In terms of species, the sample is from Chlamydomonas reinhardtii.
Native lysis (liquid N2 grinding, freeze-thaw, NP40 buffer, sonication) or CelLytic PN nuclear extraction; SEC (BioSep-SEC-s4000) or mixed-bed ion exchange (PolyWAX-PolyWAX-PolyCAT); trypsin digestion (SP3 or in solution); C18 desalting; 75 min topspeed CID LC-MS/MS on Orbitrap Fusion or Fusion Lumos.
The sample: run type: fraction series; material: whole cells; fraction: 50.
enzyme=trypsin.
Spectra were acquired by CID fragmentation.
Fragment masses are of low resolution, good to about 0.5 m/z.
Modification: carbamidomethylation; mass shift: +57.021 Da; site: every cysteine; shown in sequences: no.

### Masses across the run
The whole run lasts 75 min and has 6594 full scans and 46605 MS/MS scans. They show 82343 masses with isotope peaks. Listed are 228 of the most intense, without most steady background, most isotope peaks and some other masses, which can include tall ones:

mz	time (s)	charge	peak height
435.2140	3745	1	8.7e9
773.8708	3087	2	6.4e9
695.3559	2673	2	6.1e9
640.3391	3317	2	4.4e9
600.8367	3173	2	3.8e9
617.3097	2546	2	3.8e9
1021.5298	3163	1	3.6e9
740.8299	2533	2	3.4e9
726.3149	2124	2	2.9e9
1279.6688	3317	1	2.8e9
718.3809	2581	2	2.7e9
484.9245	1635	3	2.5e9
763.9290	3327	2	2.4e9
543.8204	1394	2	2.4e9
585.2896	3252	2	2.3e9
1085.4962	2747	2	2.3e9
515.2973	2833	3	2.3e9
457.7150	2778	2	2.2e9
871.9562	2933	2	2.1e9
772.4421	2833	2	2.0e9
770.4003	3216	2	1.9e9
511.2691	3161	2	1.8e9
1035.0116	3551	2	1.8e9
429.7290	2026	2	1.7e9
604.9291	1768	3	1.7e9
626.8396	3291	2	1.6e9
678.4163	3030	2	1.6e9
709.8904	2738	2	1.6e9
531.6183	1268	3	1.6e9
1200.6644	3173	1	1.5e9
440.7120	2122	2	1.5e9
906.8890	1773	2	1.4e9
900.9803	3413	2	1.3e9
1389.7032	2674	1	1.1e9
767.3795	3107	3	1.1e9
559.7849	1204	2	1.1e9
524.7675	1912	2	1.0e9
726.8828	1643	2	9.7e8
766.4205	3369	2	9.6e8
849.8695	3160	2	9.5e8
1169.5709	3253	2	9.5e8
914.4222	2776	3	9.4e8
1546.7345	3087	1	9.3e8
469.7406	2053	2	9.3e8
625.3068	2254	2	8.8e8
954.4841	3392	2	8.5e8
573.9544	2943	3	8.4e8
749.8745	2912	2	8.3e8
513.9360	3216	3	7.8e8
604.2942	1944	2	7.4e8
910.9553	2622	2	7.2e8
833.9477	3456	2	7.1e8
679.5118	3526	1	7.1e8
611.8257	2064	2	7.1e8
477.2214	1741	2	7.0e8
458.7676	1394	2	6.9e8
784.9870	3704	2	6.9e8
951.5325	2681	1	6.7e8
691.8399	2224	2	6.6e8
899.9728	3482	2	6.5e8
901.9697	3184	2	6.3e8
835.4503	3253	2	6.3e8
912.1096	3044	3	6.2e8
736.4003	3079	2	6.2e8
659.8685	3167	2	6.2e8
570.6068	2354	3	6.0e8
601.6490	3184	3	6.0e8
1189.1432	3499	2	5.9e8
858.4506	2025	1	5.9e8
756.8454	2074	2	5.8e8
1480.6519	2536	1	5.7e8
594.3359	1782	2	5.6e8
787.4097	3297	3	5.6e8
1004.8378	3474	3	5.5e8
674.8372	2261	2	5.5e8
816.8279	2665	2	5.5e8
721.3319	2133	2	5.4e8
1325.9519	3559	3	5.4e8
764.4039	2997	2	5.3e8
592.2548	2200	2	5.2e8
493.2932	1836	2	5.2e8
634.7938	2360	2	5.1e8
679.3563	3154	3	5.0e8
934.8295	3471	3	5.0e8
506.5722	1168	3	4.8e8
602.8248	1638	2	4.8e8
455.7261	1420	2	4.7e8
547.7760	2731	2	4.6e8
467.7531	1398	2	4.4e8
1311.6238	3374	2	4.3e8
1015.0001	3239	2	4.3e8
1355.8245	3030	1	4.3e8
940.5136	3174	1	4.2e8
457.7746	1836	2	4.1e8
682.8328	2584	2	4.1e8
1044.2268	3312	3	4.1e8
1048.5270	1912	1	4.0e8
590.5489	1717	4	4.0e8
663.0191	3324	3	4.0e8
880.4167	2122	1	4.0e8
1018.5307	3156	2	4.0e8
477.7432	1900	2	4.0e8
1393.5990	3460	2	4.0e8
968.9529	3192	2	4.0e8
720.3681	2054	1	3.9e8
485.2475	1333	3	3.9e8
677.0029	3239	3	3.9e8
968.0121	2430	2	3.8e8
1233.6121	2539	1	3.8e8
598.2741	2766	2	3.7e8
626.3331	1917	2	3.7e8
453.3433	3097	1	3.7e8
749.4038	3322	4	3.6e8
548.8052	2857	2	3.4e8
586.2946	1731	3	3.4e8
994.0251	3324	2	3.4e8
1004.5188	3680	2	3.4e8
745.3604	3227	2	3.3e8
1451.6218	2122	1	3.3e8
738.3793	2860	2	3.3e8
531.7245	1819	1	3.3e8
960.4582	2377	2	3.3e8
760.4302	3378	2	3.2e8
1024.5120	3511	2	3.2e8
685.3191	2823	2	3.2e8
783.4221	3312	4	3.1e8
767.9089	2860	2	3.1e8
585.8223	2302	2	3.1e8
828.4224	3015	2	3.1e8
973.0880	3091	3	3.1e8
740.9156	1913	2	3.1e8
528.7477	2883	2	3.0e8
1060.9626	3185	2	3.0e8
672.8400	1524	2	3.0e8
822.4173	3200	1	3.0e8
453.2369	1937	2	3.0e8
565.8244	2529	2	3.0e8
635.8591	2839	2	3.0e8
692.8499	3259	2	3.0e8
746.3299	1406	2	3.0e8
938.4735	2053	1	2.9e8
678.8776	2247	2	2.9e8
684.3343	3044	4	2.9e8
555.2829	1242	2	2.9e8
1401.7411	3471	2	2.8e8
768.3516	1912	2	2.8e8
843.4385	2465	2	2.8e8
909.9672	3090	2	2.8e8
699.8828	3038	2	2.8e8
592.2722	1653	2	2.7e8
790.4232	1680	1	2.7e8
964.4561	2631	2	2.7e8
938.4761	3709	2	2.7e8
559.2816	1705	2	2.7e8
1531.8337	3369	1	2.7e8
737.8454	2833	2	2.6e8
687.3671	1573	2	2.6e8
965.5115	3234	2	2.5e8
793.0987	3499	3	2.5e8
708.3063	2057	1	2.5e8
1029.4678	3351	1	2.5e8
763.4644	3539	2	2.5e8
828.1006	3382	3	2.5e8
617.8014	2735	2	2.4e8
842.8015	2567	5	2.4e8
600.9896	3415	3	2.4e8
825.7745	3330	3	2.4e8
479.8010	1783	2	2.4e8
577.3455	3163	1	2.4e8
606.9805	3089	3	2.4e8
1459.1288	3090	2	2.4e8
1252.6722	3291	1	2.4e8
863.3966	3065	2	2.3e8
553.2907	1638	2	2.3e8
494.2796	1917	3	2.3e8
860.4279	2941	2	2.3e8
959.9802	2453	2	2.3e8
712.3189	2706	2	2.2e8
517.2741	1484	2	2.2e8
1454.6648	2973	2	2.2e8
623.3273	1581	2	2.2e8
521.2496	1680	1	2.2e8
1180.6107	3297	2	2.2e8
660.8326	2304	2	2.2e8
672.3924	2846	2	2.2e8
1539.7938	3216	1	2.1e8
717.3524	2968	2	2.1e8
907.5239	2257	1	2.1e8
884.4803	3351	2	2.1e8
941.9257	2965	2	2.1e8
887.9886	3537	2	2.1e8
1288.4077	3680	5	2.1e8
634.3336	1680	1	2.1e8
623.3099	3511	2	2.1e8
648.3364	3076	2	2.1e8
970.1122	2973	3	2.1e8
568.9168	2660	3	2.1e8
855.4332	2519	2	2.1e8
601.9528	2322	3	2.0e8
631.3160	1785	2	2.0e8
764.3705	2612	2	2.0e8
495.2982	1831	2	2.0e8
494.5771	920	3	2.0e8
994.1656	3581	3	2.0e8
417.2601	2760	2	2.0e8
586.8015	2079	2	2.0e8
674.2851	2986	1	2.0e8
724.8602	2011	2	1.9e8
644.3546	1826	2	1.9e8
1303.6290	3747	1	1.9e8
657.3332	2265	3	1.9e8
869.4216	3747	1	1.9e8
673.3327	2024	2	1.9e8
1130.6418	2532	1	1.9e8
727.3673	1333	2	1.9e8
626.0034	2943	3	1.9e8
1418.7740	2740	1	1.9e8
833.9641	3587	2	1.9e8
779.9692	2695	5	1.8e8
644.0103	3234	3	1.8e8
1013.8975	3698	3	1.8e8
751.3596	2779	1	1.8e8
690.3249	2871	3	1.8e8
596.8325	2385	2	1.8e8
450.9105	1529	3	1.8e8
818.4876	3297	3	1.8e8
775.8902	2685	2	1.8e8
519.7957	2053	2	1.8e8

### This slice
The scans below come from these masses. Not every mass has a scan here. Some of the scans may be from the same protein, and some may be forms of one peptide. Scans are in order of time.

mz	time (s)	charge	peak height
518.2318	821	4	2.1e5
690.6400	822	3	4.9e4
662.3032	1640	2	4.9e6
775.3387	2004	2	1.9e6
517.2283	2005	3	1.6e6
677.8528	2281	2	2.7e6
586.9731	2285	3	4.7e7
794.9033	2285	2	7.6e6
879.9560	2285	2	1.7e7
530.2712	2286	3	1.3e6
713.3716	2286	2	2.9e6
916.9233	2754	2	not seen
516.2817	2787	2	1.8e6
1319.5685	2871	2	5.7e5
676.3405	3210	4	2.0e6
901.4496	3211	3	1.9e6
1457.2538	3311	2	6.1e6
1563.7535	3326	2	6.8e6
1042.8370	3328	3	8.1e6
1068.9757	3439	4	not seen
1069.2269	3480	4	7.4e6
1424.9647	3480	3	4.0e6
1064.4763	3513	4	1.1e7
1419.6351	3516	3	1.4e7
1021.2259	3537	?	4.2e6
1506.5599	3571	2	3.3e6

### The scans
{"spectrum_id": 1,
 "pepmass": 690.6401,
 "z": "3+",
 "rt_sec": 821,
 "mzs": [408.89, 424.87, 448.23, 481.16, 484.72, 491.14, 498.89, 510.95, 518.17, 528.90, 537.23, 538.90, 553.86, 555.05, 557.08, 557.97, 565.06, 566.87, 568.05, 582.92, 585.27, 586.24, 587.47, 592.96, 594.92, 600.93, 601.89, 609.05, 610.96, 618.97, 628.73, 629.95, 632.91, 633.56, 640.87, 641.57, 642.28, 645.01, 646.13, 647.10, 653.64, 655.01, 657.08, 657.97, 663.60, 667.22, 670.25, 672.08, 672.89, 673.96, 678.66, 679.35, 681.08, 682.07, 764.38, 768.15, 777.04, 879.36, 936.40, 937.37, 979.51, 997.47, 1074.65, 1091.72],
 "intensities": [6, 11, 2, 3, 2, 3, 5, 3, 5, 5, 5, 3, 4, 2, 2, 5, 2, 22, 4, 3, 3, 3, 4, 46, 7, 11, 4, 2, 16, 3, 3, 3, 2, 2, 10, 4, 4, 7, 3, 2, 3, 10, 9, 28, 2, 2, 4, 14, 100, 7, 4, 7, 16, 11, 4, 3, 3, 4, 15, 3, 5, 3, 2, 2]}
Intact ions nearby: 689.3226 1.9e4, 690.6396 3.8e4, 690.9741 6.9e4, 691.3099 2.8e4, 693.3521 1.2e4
Hits:
* ERDHTVSATHGDMDQNTR (90%)
Source protein: RNA helicase (CHLRE_06g298650v5, A0A2K3DQS2)
Annotated peaks: y9(2+) 537.23 | b16-H2O(3+) 592.96 | y12-H2O(2+) 657.97 | y6 764.38 | y8 936.40 | y8 M+1 937.37 | b9 997.47

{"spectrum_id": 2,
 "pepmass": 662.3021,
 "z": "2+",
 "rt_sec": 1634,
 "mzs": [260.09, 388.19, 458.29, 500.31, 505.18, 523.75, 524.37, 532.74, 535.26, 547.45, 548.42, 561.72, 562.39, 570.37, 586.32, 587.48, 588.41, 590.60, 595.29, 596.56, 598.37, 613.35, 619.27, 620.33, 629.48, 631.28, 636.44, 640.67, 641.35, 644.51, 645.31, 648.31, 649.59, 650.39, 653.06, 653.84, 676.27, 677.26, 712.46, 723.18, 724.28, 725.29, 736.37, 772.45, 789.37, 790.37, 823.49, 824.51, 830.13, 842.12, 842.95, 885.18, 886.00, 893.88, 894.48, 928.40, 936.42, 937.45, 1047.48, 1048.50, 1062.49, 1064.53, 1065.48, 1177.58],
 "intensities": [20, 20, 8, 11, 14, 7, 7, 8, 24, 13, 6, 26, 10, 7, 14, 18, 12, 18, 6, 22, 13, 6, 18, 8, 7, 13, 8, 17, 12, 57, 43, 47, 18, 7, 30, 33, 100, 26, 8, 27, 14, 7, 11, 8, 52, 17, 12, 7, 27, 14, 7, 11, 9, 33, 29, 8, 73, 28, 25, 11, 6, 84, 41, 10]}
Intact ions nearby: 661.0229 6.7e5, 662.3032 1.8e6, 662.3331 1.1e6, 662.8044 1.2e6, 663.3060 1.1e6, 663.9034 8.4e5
Hits:
* MQQFLGNNEDK (99%)
Source protein: RNA helicase (CHLRE_06g298650v5, A0A2K3DQS2)
Annotated peaks: b2 260.09 | b3 388.19 | y4 505.18 | y9-H2O(2+) 523.75 | y9(2+) 532.74 | b4 535.26 | y5 619.27 | y5 M+1 620.33 | b5-NH3 631.28 | b5 648.31 | parent-H2O(2+) 653.06 | y6 676.27 | y6 M+1 677.26 | y7-NH3 772.45 | y7 789.37 | y7 M+1 790.37 | y8 936.42 | y8 M+1 937.45 | y9-NH3 1047.48 | y9-NH3 M+1 1048.50 | b9 1062.49 | y9 1064.53 | y9 M+1 1065.48 | b10 1177.58

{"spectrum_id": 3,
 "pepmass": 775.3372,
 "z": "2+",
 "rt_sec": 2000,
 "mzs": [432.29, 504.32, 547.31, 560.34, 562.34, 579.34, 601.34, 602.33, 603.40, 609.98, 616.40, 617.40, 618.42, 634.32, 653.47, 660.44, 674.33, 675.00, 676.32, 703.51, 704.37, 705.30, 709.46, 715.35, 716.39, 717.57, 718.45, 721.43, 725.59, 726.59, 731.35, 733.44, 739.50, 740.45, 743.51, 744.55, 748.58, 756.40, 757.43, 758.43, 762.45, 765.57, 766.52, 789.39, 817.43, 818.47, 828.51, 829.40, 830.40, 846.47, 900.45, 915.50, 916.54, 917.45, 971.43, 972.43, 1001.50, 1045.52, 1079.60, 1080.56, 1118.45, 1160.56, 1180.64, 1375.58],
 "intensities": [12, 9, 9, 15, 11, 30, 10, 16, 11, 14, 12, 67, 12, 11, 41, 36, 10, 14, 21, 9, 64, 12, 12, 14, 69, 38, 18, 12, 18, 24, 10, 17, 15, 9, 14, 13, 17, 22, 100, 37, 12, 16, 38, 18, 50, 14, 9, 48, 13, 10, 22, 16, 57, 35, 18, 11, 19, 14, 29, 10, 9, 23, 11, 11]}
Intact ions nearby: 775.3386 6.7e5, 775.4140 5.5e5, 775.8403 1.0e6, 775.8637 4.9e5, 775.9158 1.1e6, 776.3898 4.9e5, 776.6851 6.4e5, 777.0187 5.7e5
Hits:
* DESGCTALHFAADR (99%)
Source protein: ACB domain-containing protein (CHLRE_14g627800v5, A0A2K3CYG7)
Annotated peaks: y4 432.29 | y5 579.34 | y11(2+) 609.98 | y12(2+) 653.47 | y6 716.39 | y6 M+1 717.57 | parent-H2O(2+) 766.52 | y7 829.40 | y7 M+1 830.40 | y8 900.45 | b9 971.43 | b9 M+1 972.43 | y9 1001.50 | b10 1118.45 | b13 1375.58

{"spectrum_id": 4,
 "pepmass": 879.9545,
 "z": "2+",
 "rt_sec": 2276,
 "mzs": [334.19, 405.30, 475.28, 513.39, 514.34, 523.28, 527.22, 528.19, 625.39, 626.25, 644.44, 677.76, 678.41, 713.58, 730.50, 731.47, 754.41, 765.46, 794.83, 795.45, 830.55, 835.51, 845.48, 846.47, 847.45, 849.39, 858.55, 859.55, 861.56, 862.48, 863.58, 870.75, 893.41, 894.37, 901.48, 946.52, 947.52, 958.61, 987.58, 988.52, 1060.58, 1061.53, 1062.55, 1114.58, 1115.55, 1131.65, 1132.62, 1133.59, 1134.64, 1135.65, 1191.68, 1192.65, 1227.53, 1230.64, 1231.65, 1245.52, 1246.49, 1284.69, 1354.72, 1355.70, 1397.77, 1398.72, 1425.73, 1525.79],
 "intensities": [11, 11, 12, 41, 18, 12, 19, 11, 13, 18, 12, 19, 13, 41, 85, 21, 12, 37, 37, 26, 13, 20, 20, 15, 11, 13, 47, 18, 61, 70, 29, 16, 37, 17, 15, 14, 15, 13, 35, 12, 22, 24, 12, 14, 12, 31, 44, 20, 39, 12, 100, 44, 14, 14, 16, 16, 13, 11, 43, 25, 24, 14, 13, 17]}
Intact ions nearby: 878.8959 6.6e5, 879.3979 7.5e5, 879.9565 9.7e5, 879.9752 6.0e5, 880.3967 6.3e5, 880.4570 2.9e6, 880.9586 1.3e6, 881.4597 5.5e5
Hits:
* GIYAYGFEKPSAIQSK (99%)
Source protein: RNA helicase (CHLRE_06g298650v5, A0A2K3DQS2)
Annotated peaks: b3 334.19 | b4 405.30 | y4 475.28 | b6 625.39 | y13(2+) 713.58 | y7 730.50 | y7 M+1 731.47 | b7-H2O 754.41 | y14(2+) 794.83 | y8 858.55 | y8 M+1 859.55 | b8 901.48 | y9 987.58 | y9 M+1 988.52 | y10 1134.64 | y10 M+1 1135.65 | y11 1191.68 | y11 M+1 1192.65 | b12 1284.69 | y12 1354.72 | y12 M+1 1355.70 | b13 1397.77 | b13 M+1 1398.72 | y13 1425.73 | b14 1525.79

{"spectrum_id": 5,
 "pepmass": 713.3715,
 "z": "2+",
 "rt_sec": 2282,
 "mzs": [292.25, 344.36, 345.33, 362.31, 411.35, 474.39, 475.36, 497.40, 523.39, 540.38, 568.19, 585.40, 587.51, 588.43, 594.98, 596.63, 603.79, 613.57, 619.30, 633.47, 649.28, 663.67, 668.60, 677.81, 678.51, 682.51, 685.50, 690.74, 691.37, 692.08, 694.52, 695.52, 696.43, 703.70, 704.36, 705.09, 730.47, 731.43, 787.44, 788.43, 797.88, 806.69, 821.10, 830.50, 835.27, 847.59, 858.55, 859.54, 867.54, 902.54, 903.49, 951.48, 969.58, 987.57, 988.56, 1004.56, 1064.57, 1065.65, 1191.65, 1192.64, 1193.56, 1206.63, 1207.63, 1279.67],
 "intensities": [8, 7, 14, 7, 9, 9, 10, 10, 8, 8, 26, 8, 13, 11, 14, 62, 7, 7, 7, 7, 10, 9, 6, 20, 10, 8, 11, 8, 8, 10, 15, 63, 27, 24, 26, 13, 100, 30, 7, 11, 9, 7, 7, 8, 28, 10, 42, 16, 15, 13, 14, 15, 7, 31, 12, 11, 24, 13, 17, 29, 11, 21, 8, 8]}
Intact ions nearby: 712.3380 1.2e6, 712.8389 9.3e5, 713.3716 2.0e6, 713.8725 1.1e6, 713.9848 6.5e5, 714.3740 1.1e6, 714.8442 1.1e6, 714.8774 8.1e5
Against scan 4, this peptide measures about 333.17 Da lighter. The two peak together, so the shorter may have broken off the longer in the ion source. Shared peaks include scan 4's y4, y7, y8, y9 and y11. Moved by the same mass: scan 4's b6 to 292.25 (b3 here), b8 to 568.19 (b5 here), b12 to 951.48 (b9 here), b13 to 1064.57 (b10 here), b14 to 1192.64 (b11 here).
Hits:
* AYGFEKPSAIQSK (99%)
Source protein: RNA helicase (CHLRE_06g298650v5, A0A2K3DQS2)
Annotated peaks: b3 292.25 | y3-H2O 344.36 | y3 362.31 | y4 475.36 | a5 540.38 | b5 568.19 | y11(2+) 596.63 | y6 633.47 | y12(2+) 677.81 | parent-H2O(2+) 704.36 | y7 730.47 | y7 M+1 731.43 | y8 858.55 | y8 M+1 859.54 | b9 951.48 | y9-H2O 969.58 | y9 987.57 | y9 M+1 988.56 | b10 1064.57 | b10 M+1 1065.65 | y11 1191.65 | b11 1192.64 | b11 M+1 1193.56 | b12 1279.67

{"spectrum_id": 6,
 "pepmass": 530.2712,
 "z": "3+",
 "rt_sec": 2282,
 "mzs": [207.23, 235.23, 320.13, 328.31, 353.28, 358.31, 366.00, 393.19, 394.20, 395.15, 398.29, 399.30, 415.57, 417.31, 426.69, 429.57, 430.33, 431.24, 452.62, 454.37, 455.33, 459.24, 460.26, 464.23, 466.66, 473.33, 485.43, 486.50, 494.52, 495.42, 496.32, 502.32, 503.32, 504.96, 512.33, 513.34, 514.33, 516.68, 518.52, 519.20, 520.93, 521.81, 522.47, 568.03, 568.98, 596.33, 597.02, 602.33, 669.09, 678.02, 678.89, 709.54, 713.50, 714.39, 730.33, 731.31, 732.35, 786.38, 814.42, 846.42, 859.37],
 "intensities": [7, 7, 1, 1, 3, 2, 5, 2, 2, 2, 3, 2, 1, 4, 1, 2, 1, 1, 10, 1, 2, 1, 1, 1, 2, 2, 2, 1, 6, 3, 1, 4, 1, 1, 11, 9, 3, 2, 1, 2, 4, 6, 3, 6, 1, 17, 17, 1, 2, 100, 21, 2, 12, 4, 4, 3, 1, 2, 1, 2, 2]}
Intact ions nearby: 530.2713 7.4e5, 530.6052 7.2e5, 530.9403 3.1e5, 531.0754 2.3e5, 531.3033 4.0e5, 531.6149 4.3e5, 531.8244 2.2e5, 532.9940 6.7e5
Against scan 5, this peptide measures about 163.06 Da heavier. The two peak together, so the shorter may have broken off the longer in the ion source. Shared peaks include that scan's y7, y11(2+) and y12(2+).
Hits:
* YAYGFEKPSAIQSK (99%)
Source protein: RNA helicase (CHLRE_06g298650v5, A0A2K3DQS2)
Annotated peaks: a2 207.23 | b2 235.23 | y7(2+) 366.00 | b3 398.29 | y12(3+) 452.62 | y9(2+) 494.52 | b9(2+) 522.47 | y10(2+) 568.03 | y11(2+) 596.33 | y12(2+) 678.02 | y7 730.33

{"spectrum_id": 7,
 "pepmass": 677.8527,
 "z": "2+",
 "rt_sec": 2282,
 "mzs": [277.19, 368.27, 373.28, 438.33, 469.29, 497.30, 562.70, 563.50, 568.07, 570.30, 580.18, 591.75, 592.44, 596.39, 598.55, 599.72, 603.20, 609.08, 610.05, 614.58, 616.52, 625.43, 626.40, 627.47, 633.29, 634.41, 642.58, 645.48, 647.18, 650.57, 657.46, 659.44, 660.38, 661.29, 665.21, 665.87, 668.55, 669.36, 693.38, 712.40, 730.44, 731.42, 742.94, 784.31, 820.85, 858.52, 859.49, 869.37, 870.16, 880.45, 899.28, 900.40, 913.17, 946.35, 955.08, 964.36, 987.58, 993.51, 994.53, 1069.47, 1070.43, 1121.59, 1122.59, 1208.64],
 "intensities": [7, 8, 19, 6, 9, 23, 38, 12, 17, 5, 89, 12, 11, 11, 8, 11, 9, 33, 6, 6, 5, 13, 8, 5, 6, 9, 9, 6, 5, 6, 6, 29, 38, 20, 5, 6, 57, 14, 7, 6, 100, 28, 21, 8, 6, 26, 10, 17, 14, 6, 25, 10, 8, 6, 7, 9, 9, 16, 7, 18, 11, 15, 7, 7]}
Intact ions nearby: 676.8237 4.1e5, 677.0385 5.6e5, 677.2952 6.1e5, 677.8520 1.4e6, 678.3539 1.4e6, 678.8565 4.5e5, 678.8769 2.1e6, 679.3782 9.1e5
Relative to scan 5, this peptide measures about 71.04 Da lighter. Shared peaks include scan 5's y6, y7, y8, y9 and y11(2+). Shifted by that mass: that scan's b5 to 497.30 (b4 here), b9 to 880.45 (b8 here), b10 to 993.51 (b9 here), b11 to 1121.59 (b10 here), b12 to 1208.64 (b11 here).
Hits:
* YGFEKPSAIQSK (99%)
Source protein: RNA helicase (CHLRE_06g298650v5, A0A2K3DQS2)
Annotated peaks: b3 368.27 | a4 469.29 | b4 497.30 | y10(2+) 568.07 | y11(2+) 596.39 | b5 625.43 | y6 633.29 | parent-H2O(2+) 668.55 | y7-H2O 712.40 | y7 730.44 | y7 M+1 731.42 | y8 858.52 | y8 M+1 859.49 | b8 880.45 | y9 987.58 | b9 993.51 | b9 M+1 994.53 | b10 1121.59 | b10 M+1 1122.59 | b11 1208.64

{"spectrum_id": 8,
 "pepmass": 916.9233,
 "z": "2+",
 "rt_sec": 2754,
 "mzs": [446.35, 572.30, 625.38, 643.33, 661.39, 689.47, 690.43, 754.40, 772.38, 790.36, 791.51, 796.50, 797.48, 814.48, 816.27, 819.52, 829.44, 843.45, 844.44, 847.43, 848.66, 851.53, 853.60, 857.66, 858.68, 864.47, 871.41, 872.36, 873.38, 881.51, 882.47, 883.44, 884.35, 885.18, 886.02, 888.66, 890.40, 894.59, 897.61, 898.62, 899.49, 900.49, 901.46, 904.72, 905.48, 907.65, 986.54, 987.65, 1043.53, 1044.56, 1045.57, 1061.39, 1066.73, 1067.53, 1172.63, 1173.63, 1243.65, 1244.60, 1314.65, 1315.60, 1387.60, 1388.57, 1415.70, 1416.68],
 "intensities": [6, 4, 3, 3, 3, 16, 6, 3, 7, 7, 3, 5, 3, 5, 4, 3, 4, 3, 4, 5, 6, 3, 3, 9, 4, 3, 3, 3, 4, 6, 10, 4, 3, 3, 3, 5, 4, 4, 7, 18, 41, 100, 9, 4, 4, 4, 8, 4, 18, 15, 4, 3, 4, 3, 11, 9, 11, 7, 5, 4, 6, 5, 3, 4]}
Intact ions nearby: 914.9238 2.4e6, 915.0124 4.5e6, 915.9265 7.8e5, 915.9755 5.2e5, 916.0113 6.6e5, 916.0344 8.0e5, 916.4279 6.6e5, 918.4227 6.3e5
Hits:
* DSSGATAAEGAPEGWGLRT (99%)
Source protein: ACB domain-containing protein (CHLRE_14g627800v5, A0A2K3CYG7)
Annotated peaks: y4 446.35 | b7-H2O 572.30 | b8-H2O 643.33 | b8 661.39 | y6 689.47 | y6 M+1 690.43 | b9 790.36 | b9 M+1 791.51 | b10-H2O 829.44 | b10 847.43 | b18(2+) 857.66 | a11 890.40 | y8-NH3 898.62 | b11-H2O 900.49 | b11-H2O M+1 901.46 | y9 986.54 | y9 M+1 987.65 | y10 1043.53 | y10 M+1 1044.56 | y11 1172.63 | y11 M+1 1173.63 | y12 1243.65 | y12 M+1 1244.60 | y13 1314.65 | y13 M+1 1315.60 | b15 1387.60 | b15 M+1 1388.57 | y14 1415.70 | a16 1416.68

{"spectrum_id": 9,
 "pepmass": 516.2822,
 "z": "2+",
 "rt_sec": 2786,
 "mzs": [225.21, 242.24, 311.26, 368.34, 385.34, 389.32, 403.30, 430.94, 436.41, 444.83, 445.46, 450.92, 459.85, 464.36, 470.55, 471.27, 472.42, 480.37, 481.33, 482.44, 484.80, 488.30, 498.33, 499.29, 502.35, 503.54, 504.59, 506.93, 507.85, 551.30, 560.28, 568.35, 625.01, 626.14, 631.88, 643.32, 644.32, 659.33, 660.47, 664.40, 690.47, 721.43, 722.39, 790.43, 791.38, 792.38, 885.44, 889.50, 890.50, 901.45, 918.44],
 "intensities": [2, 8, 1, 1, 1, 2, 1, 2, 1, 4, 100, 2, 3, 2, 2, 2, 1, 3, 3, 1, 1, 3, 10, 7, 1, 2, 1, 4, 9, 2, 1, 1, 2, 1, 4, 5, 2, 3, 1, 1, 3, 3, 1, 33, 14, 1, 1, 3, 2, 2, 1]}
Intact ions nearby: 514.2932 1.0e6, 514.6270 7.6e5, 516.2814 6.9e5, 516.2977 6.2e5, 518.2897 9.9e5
Hits:
* LQFYGLYK (99%)
Source protein: ACB domain-containing protein (CHLRE_14g627800v5, A0A2K3CYG7)
Annotated peaks: b2-NH3 225.21 | b2 242.24 | y7(2+) 459.85 | y4 480.37 | y5 643.32 | y5 M+1 644.32 | y6 790.43 | y6 M+1 791.38

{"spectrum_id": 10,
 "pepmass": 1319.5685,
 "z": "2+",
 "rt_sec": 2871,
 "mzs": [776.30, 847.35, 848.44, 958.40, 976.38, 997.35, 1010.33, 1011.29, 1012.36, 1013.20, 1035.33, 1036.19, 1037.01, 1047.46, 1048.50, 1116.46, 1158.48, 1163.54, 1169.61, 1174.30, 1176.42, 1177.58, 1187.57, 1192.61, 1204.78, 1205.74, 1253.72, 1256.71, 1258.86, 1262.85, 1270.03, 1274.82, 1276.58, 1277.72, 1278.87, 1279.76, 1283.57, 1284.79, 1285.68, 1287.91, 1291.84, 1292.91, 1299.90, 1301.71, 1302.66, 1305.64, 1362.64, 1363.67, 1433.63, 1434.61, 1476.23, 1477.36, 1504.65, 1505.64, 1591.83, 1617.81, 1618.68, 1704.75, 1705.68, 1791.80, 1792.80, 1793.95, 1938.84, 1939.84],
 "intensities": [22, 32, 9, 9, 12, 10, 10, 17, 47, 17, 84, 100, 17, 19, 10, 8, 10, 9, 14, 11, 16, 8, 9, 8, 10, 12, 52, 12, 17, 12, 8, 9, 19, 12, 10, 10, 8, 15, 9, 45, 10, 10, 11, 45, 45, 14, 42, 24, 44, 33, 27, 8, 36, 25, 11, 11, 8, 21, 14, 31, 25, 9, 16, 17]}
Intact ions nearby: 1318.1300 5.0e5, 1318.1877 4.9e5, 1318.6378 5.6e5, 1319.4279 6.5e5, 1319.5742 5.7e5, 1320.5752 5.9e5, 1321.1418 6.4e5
Hits:
* GGGGAM(ox)GPVFSSLAAGEEAEAGGEGDEGR (99%)
Source protein: ACB domain-containing protein (CHLRE_14g627800v5, A0A2K3CYG7)
Annotated peaks: y8 776.30 | y9 or b10 847.35 | y10-H2O 958.40 | y10 976.38 | y11 1047.46 | y11 M+1 1048.50 | b13-H2O 1116.46 | y12-H2O 1158.48 | y12 1176.42 | y12 M+1 1177.58 | b14-H2O 1187.57 | y27-H2O(2+) 1253.72 | y27(2+) 1262.85 | b15 1276.58 | b15 M+1 1277.72 | y13 or a16 1305.64 | y14 1362.64 | y14 M+1 1363.67 | y15 1433.63 | y15 M+1 1434.61 | y16 1504.65 | y16 M+1 1505.64 | b18 1591.83 | y17 1617.81 | y17 M+1 1618.68 | y18 1704.75 | y18 M+1 1705.68 | y19 1791.80 | y19 M+1 1792.80 | y20 1938.84 | y20 M+1 1939.84

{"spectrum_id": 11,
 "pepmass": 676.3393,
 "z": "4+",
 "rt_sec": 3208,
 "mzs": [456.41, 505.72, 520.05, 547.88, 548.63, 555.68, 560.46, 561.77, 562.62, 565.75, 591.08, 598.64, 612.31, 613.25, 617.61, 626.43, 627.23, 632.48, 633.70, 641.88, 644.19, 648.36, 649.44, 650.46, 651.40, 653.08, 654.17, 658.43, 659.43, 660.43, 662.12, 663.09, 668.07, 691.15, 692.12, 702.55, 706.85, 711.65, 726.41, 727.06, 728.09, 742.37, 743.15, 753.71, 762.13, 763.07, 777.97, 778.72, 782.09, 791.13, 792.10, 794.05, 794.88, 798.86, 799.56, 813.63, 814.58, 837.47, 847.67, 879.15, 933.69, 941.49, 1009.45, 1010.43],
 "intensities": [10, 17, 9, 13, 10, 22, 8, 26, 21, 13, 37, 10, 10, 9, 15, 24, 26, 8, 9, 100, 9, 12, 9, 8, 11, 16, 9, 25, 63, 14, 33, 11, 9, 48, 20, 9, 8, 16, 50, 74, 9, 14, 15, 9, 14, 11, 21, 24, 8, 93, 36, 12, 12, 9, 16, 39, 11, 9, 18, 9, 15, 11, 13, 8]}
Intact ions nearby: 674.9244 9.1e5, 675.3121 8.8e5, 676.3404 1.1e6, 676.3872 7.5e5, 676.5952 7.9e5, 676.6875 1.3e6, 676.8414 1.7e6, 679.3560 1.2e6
Hits:
* SLHELAGEGDLEAVTAALEAGADVHAR (90%)
Source protein: ACB domain-containing protein (CHLRE_14g627800v5, A0A2K3CYG7)
Annotated peaks: y12(2+) 591.08 | b12(2+) 626.43 | b13(2+) 662.12 | y14(2+) 691.15 | b14(2+) 711.65 | y15(2+) 726.41 | b15(2+) 762.13 | y16(2+) 791.13 | b8 837.47 | y17(2+) 847.67 | y19(2+) 933.69 | b10 1009.45 | b10 M+1 1010.43

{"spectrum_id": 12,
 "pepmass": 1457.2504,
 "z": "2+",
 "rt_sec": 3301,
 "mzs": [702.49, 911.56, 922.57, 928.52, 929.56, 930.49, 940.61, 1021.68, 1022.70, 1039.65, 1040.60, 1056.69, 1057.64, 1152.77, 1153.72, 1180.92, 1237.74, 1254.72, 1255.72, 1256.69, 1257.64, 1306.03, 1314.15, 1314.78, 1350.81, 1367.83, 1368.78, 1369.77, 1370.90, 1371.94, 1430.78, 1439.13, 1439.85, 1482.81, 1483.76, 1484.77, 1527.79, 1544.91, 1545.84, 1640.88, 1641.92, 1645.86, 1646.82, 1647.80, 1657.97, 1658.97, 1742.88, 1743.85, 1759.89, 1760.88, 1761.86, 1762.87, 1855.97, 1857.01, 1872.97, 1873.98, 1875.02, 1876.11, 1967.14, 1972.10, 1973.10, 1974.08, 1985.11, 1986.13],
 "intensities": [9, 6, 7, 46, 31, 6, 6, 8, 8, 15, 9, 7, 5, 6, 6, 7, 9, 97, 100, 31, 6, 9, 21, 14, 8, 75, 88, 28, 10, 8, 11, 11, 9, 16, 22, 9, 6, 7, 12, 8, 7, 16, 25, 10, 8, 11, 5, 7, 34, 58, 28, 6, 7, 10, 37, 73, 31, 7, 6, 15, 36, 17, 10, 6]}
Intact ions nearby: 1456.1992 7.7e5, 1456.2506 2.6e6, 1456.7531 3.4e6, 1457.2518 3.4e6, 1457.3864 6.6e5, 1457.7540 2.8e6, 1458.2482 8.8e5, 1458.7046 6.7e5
Hits:
* GIDVQQVSLVIN(deam)YDLPTQPENYLHR at M+1 (85%)
Source protein: RNA helicase (CHLRE_06g298650v5, A0A2K3DQS2)
Annotated peaks: y5 702.49 | y7-NH3 911.56 | b9-H2O 922.57 | y7 928.52 | y7 M+1 929.56 | b9 940.61 | b10-H2O 1021.68 | b10-NH3 1022.70 | b10 1039.65 | b10 M+1 1040.60 | y8 1056.69 | y8 M+1 1057.64 | b11 1152.77 | y10-NH3 1237.74 | y10 1254.72 | y21-H2O(2+) 1255.72 | y22(2+) 1314.15 | y11-NH3 1350.81 | y11 1367.83 | b13 1430.78 | y12 1482.81 | b14-H2O 1527.79 | b14 1545.84 | b15-H2O 1640.88 | y13 1645.86 | b15 1658.97 | y14-H2O 1742.88 | y14-NH3 1743.85 | y14 1760.88 | y14 M+1 1761.86 | y15-H2O 1855.97 | b17 1857.01 | y15 1873.98 | y15 M+1 1875.02 | b18-H2O 1967.14 | y16 1973.10 | y16 M+1 1974.08 | b18 1985.11 | b18 M+1 1986.13

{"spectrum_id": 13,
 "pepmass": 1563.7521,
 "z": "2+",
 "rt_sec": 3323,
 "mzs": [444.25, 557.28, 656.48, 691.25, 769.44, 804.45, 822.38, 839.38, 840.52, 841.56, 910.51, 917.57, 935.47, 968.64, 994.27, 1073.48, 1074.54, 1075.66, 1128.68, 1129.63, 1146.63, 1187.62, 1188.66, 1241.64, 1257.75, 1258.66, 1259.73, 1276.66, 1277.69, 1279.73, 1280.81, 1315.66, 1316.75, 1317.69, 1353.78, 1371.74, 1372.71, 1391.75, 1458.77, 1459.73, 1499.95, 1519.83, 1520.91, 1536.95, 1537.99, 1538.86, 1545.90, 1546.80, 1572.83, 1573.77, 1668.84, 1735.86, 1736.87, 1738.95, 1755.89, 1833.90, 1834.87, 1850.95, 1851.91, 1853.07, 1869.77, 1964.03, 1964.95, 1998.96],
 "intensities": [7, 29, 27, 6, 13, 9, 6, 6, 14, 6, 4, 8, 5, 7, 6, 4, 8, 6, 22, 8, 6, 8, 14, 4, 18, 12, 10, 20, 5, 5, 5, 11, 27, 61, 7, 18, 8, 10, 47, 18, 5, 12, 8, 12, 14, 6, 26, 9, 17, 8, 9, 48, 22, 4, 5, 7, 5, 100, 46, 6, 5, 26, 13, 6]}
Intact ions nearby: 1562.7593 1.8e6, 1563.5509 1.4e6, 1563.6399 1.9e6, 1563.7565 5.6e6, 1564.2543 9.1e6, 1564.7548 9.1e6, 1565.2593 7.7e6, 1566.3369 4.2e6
Hits:
* TATFCAGILNNIDYNSNECQALVLAPTR (99%)
Source protein: RNA helicase (CHLRE_06g298650v5, A0A2K3DQS2)
Annotated peaks: y4 444.25 | y5 557.28 | y6 656.48 | b7-H2O 691.25 | y7 769.44 | b8-H2O 804.45 | b8 822.38 | y8 840.52 | y8 M+1 841.56 | b9-H2O 917.57 | b9 935.47 | y9 968.64 | y10 1128.68 | y10 M+1 1129.63 | b11-NH3 1146.63 | y11 1257.75 | b12 1276.66 | b12 M+1 1277.69 | y12 1371.74 | y12 M+1 1372.71 | b13 1391.75 | y13 1458.77 | y13 M+1 1459.73 | y14 1572.83 | y14 M+1 1573.77 | b15 1668.84 | y15 1735.86 | y15 M+1 1736.87 | b16-NH3 1738.95 | b16 1755.89 | y16-NH3 1833.90 | y16-NH3 M+1 1834.87 | y16 1850.95 | y16 M+1 1851.91 | b17 1869.77 | y17 1964.03 | y17 M+1 1964.95 | b18 1998.96

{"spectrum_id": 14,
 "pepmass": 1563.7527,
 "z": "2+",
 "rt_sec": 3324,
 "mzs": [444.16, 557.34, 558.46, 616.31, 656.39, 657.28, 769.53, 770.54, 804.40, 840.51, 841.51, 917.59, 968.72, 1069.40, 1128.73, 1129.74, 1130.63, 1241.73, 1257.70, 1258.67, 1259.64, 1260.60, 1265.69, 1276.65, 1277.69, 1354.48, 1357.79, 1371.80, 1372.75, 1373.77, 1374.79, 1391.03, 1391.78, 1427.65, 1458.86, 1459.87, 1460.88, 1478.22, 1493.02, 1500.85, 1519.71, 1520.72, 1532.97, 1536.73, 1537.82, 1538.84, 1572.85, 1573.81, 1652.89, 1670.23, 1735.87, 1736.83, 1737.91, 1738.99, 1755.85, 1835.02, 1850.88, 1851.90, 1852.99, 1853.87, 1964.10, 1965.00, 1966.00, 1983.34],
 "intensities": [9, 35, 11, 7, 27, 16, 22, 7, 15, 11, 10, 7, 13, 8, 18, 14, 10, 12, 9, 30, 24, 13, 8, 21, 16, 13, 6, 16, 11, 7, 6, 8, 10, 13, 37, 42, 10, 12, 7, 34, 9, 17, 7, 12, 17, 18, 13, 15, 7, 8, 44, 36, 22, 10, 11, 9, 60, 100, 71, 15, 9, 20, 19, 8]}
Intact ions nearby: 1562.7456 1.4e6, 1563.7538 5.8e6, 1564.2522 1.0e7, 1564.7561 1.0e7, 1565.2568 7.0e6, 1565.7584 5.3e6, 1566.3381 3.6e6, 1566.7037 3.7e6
Same precursor as scan 13 and at about the same time. The peaks in common include scan 13's y10, y11, y12, y13, y14, y15, y16 and y17.
Hits:
* TATFCAGILNNIDYNSNECQALVLAPTR (99%)
Source protein: RNA helicase (CHLRE_06g298650v5, A0A2K3DQS2)
Annotated peaks: y4 444.16 | y5 557.34 | y5 M+1 558.46 | y6 656.39 | y7 769.53 | y7 M+1 770.54 | b8-H2O 804.40 | y8 840.51 | y9 968.72 | y10 1128.73 | y10 M+1 1129.74 | y11 1257.70 | b12-H2O 1258.67 | b12 1276.65 | b12 M+1 1277.69 | y12 1371.80 | y12 M+1 1372.75 | b13 1391.78 | y13 1458.86 | b14-H2O 1536.73 | b14-NH3 1537.82 | b14-NH3 M+1 1538.84 | y14 1572.85 | y14 M+1 1573.81 | y15 1735.87 | y15 M+1 1736.83 | b16 1755.85 | y16 1850.88 | b17-H2O 1851.90 | b17-H2O M+1 1852.99 | y17 1964.10

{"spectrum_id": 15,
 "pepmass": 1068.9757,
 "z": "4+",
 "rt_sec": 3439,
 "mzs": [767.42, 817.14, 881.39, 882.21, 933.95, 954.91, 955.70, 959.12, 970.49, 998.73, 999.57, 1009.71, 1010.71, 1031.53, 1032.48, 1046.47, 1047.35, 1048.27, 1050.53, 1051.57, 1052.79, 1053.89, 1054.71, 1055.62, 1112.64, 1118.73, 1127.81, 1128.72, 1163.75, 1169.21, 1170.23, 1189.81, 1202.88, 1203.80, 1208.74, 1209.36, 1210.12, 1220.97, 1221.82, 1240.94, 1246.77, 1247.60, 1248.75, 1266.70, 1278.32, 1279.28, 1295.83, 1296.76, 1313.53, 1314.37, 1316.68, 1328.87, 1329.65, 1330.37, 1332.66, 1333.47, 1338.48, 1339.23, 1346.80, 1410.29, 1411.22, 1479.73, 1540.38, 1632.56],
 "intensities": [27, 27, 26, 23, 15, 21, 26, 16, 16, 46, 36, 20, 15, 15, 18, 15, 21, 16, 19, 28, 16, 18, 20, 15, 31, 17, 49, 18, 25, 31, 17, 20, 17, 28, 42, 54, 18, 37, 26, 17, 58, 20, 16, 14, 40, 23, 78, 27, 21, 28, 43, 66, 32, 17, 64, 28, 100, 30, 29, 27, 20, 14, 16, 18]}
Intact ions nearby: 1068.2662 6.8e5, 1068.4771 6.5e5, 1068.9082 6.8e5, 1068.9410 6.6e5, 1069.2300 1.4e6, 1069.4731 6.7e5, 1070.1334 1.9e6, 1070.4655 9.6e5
Hits:
* MQQFLGNNEDKFYTDWEESFESFDQM(ox)NLHENLLR at M+2 (80%)
Source protein: RNA helicase (CHLRE_06g298650v5, A0A2K3DQS2), if the peptide is right
Annotated peaks: y13(2+) 817.14 | y16(2+) 998.73 | b16(2+) 1009.71 | y24(3+) 1032.48 | y18(2+) 1127.81 | y28(3+) 1189.81 | y29(3+) 1208.74 | y19(2+) 1220.97 | y10-NH3 1266.70 | y20(2+) 1278.32 | y21(2+) or b32(3+) 1328.87 | y22(2+) 1410.29 | b26(2+) or y13 1632.56

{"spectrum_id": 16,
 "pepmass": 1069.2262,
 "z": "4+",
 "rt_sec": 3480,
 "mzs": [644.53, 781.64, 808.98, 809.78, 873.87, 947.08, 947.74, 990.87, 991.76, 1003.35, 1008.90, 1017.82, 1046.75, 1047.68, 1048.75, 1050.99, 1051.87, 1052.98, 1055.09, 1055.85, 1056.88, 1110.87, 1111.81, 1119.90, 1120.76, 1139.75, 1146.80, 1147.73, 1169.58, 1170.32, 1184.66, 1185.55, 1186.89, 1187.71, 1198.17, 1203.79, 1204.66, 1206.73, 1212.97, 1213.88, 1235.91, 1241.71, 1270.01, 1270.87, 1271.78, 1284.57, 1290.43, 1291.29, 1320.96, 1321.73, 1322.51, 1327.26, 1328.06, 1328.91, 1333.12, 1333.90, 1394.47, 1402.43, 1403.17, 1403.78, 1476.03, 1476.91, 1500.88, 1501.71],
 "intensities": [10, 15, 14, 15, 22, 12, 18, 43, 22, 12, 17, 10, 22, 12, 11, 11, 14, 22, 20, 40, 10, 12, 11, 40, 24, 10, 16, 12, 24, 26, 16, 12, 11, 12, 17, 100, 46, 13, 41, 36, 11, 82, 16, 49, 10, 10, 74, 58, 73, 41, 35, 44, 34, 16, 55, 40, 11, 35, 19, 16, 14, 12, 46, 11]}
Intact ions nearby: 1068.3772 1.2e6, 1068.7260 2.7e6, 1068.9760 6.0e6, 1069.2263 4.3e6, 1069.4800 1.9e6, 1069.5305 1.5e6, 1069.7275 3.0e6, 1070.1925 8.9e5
Hits:
* M(ox)QQFLGNNEDKFYTDWEESFESFDQMNLHENLLR at M+3 (50%)
* M(ox)QQFLGNNEDKFYTDWEESFESFDQMN(deam)LHENLLR at M+2 (20%)
* M(ox)QQFLGNNEDKFYTDWEESFESFDQ(deam)MNLHENLLR at M+2 (20%)
* M(ox)QQFLGNNEDKFYTDWEESFESFDQMNLHEN(deam)LLR at M+2 (5%)
The extra dalton could be deamidation or an isotope peak.
Source protein: RNA helicase (CHLRE_06g298650v5, A0A2K3DQS2)
Annotated peaks, taking the likeliest candidate: y5 644.53 | y19(3+) or y13(2+) 808.98 | y15(2+) 947.08 | y17(2+) 1055.09 | y18(2+) 1119.90 | y9 1139.75 | b18(2+) 1146.80 | y19(2+) 1212.97 | y20(2+) 1270.01 | y21(2+) 1320.96 | y22(2+) 1402.43 | y23(2+) 1476.03

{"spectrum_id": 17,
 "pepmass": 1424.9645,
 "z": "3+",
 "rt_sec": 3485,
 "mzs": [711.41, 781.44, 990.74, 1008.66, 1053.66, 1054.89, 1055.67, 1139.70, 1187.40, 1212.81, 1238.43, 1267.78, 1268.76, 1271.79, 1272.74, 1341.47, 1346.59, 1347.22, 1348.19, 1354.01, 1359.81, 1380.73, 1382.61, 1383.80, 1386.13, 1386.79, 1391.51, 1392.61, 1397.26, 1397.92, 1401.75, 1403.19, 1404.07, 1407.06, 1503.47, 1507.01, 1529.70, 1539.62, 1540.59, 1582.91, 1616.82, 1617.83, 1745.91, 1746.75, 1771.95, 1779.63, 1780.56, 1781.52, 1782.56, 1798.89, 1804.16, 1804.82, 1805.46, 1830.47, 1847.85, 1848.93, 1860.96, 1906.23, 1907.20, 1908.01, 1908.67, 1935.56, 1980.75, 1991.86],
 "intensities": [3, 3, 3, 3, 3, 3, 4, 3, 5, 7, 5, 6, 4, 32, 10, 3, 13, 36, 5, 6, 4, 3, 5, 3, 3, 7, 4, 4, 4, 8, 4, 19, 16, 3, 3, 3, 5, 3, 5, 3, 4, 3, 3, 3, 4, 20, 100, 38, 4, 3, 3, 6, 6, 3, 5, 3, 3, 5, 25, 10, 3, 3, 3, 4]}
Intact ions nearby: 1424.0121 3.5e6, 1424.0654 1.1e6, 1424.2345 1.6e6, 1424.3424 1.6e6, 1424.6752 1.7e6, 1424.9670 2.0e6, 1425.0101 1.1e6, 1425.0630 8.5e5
Hits:
* M(ox)QQFLGNNEDKFYTDWEESFESFDQMNLHENLLR at M+2 (85%)
Source protein: RNA helicase (CHLRE_06g298650v5, A0A2K3DQS2)
Annotated peaks: y6 781.44 | y8 1008.66 | y9 1139.70 | y19(2+) 1212.81 | y10 1267.78 | y10 M+1 1268.76 | y11 1382.61 | y11 M+1 1383.80 | y12 1529.70 | y24(2+) 1539.62 | y13 1616.82 | y13 M+1 1617.83 | b15 1847.85 | b15 M+1 1848.93 | y30(2+) 1860.96

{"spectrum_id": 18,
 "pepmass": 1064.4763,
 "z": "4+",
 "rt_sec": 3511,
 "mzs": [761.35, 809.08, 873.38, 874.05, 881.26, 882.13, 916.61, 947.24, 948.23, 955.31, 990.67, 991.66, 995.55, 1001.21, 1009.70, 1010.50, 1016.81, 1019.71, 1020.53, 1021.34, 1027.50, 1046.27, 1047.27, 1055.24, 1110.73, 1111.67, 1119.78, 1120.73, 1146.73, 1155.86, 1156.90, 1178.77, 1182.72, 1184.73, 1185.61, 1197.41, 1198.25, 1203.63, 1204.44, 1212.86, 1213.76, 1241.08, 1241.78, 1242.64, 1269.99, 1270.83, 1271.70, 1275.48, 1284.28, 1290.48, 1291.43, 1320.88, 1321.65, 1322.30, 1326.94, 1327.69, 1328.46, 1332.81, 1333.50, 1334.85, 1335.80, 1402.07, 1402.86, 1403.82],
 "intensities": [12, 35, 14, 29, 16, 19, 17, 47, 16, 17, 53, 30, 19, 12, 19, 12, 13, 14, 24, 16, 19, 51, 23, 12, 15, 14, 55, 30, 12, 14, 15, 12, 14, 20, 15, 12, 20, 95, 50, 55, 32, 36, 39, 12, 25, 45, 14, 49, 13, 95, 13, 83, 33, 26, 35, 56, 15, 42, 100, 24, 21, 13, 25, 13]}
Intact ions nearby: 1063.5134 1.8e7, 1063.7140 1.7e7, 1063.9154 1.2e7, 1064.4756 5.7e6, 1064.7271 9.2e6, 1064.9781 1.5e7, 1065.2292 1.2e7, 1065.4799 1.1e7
Hits:
* MQQFLGNNEDKFYTDWEESFESFDQMNLHENLLR (90%)
Source protein: RNA helicase (CHLRE_06g298650v5, A0A2K3DQS2)
Annotated peaks: b15(2+) 916.61 | b16(2+) 1009.70 | y17(2+) 1055.24 | y18(2+) 1119.78 | y19(2+) 1212.86 | y30(3+) 1241.08 | y20(2+) 1269.99 | y21(2+) 1320.88 | y32(3+) 1332.81 | y22(2+) 1402.07

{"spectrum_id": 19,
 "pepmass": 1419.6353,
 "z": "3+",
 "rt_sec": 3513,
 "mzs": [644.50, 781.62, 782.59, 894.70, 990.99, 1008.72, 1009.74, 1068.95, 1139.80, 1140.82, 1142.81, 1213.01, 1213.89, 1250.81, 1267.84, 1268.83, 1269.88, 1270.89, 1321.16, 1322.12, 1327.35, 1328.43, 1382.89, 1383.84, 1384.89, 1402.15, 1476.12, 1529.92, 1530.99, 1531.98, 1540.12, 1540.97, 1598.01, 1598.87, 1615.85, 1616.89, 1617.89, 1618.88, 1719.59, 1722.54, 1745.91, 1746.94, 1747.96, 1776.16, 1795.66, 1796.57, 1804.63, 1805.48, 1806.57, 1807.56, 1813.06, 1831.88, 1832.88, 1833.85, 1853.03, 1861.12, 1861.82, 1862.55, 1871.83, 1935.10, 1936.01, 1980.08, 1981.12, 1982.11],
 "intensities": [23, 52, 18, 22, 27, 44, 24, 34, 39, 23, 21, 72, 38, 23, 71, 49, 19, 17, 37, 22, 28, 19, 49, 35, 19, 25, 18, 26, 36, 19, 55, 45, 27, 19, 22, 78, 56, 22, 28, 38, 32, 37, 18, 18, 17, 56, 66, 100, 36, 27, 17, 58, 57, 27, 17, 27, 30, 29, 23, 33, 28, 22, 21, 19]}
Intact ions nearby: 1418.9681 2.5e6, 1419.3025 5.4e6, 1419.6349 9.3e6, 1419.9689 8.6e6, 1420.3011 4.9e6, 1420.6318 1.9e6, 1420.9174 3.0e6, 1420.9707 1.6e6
Hits:
* MQQFLGNNEDKFYTDWEESFESFDQMN(deam)LHENLLR at M+1 (55%)
* MQQFLGNNEDKFYTDWEESFESFDQ(deam)MNLHENLLR at M+1 (25%)
Source protein: RNA helicase (CHLRE_06g298650v5, A0A2K3DQS2), if the peptide is right
Annotated peaks, taking the likeliest candidate: y5 644.50 | y6 781.62 | y6 M+1 782.59 | y7 894.70 | y19(2+) 1213.01 | y10-H2O 1250.81 | y10 1268.83 | y10 M+1 1269.88 | y21(2+) 1321.16 | y11 1383.84 | y11 M+1 1384.89 | y23(2+) 1476.12 | y12 1530.99 | y12 M+1 1531.98 | y24(2+) 1540.12 | y25(2+) 1598.01 | b13 1615.85 | y13 1617.89 | y13 M+1 1618.88 | y27(2+) 1719.59 | y14 1746.94 | y14 M+1 1747.96 | b15 1831.88 | b15 M+1 1832.88 | y30(2+) 1861.82 | b30-H2O(2+) 1862.55 | y31(2+) 1935.10

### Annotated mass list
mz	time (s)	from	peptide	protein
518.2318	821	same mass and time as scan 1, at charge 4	ERDHTVSATHGDMDQNTR	RNA helicase (A0A2K3DQS2)
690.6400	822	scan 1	ERDHTVSATHGDMDQNTR	RNA helicase (A0A2K3DQS2)
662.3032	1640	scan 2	MQQFLGNNEDK	RNA helicase (A0A2K3DQS2)
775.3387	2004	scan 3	DESGCTALHFAADR	ACB domain-containing protein (A0A2K3CYG7)
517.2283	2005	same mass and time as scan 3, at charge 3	DESGCTALHFAADR	ACB domain-containing protein (A0A2K3CYG7)
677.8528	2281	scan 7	YGFEKPSAIQSK	RNA helicase (A0A2K3DQS2)
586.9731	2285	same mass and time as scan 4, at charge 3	GIYAYGFEKPSAIQSK	RNA helicase (A0A2K3DQS2)
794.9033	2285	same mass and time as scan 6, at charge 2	YAYGFEKPSAIQSK	RNA helicase (A0A2K3DQS2)
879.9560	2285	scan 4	GIYAYGFEKPSAIQSK	RNA helicase (A0A2K3DQS2)
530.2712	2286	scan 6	YAYGFEKPSAIQSK	RNA helicase (A0A2K3DQS2)
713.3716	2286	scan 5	AYGFEKPSAIQSK	RNA helicase (A0A2K3DQS2)
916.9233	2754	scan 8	DSSGATAAEGAPEGWGLRT	ACB domain-containing protein (A0A2K3CYG7)
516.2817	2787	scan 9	LQFYGLYK	ACB domain-containing protein (A0A2K3CYG7)
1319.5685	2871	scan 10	GGGGAM(ox)GPVFSSLAAGEEAEAGGEGDEGR	ACB domain-containing protein (A0A2K3CYG7)
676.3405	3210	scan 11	SLHELAGEGDLEAVTAALEAGADVHAR	ACB domain-containing protein (A0A2K3CYG7)
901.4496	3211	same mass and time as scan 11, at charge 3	SLHELAGEGDLEAVTAALEAGADVHAR	ACB domain-containing protein (A0A2K3CYG7)
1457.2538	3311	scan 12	GIDVQQVSLVIN(deam)YDLPTQPENYLHR at M+1	RNA helicase (A0A2K3DQS2)
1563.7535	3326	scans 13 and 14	TATFCAGILNNIDYNSNECQALVLAPTR	RNA helicase (A0A2K3DQS2)
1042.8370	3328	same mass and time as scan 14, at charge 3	TATFCAGILNNIDYNSNECQALVLAPTR	RNA helicase (A0A2K3DQS2)
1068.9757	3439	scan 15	MQQFLGNNEDKFYTDWEESFESFDQM(ox)NLHENLLR at M+2 (uncertain)	RNA helicase (A0A2K3DQS2), if the peptide is right
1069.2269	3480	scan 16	M(ox)QQFLGNNEDKFYTDWEESFESFDQMNLHENLLR at M+3 (uncertain)	RNA helicase (A0A2K3DQS2)
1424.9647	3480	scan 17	M(ox)QQFLGNNEDKFYTDWEESFESFDQMNLHENLLR at M+2	RNA helicase (A0A2K3DQS2)
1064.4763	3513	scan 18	MQQFLGNNEDKFYTDWEESFESFDQMNLHENLLR	RNA helicase (A0A2K3DQS2)
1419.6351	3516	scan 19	MQQFLGNNEDKFYTDWEESFESFDQMN(deam)LHENLLR at M+1 (uncertain)	RNA helicase (A0A2K3DQS2), if the peptide is right
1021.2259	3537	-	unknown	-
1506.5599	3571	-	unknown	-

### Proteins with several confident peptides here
- Scans 1, 2, 4, 5, 6, 7, 12, 13, 14, 16, 17 and 18: 9 peptides of RNA helicase (CHLRE_06g298650v5, A0A2K3DQS2). These scans cover residues 71-120, 142-169, 352-369 and 393-417 of its 464 residues. Scans 15 and 19 may belong here too.
- Scans 3, 8, 9, 10 and 11: 5 peptides of ACB domain-containing protein (CHLRE_14g627800v5, A0A2K3CYG7). These scans cover residues 43-50, 116-144, 147-187 and 240-258 of its 258 residues.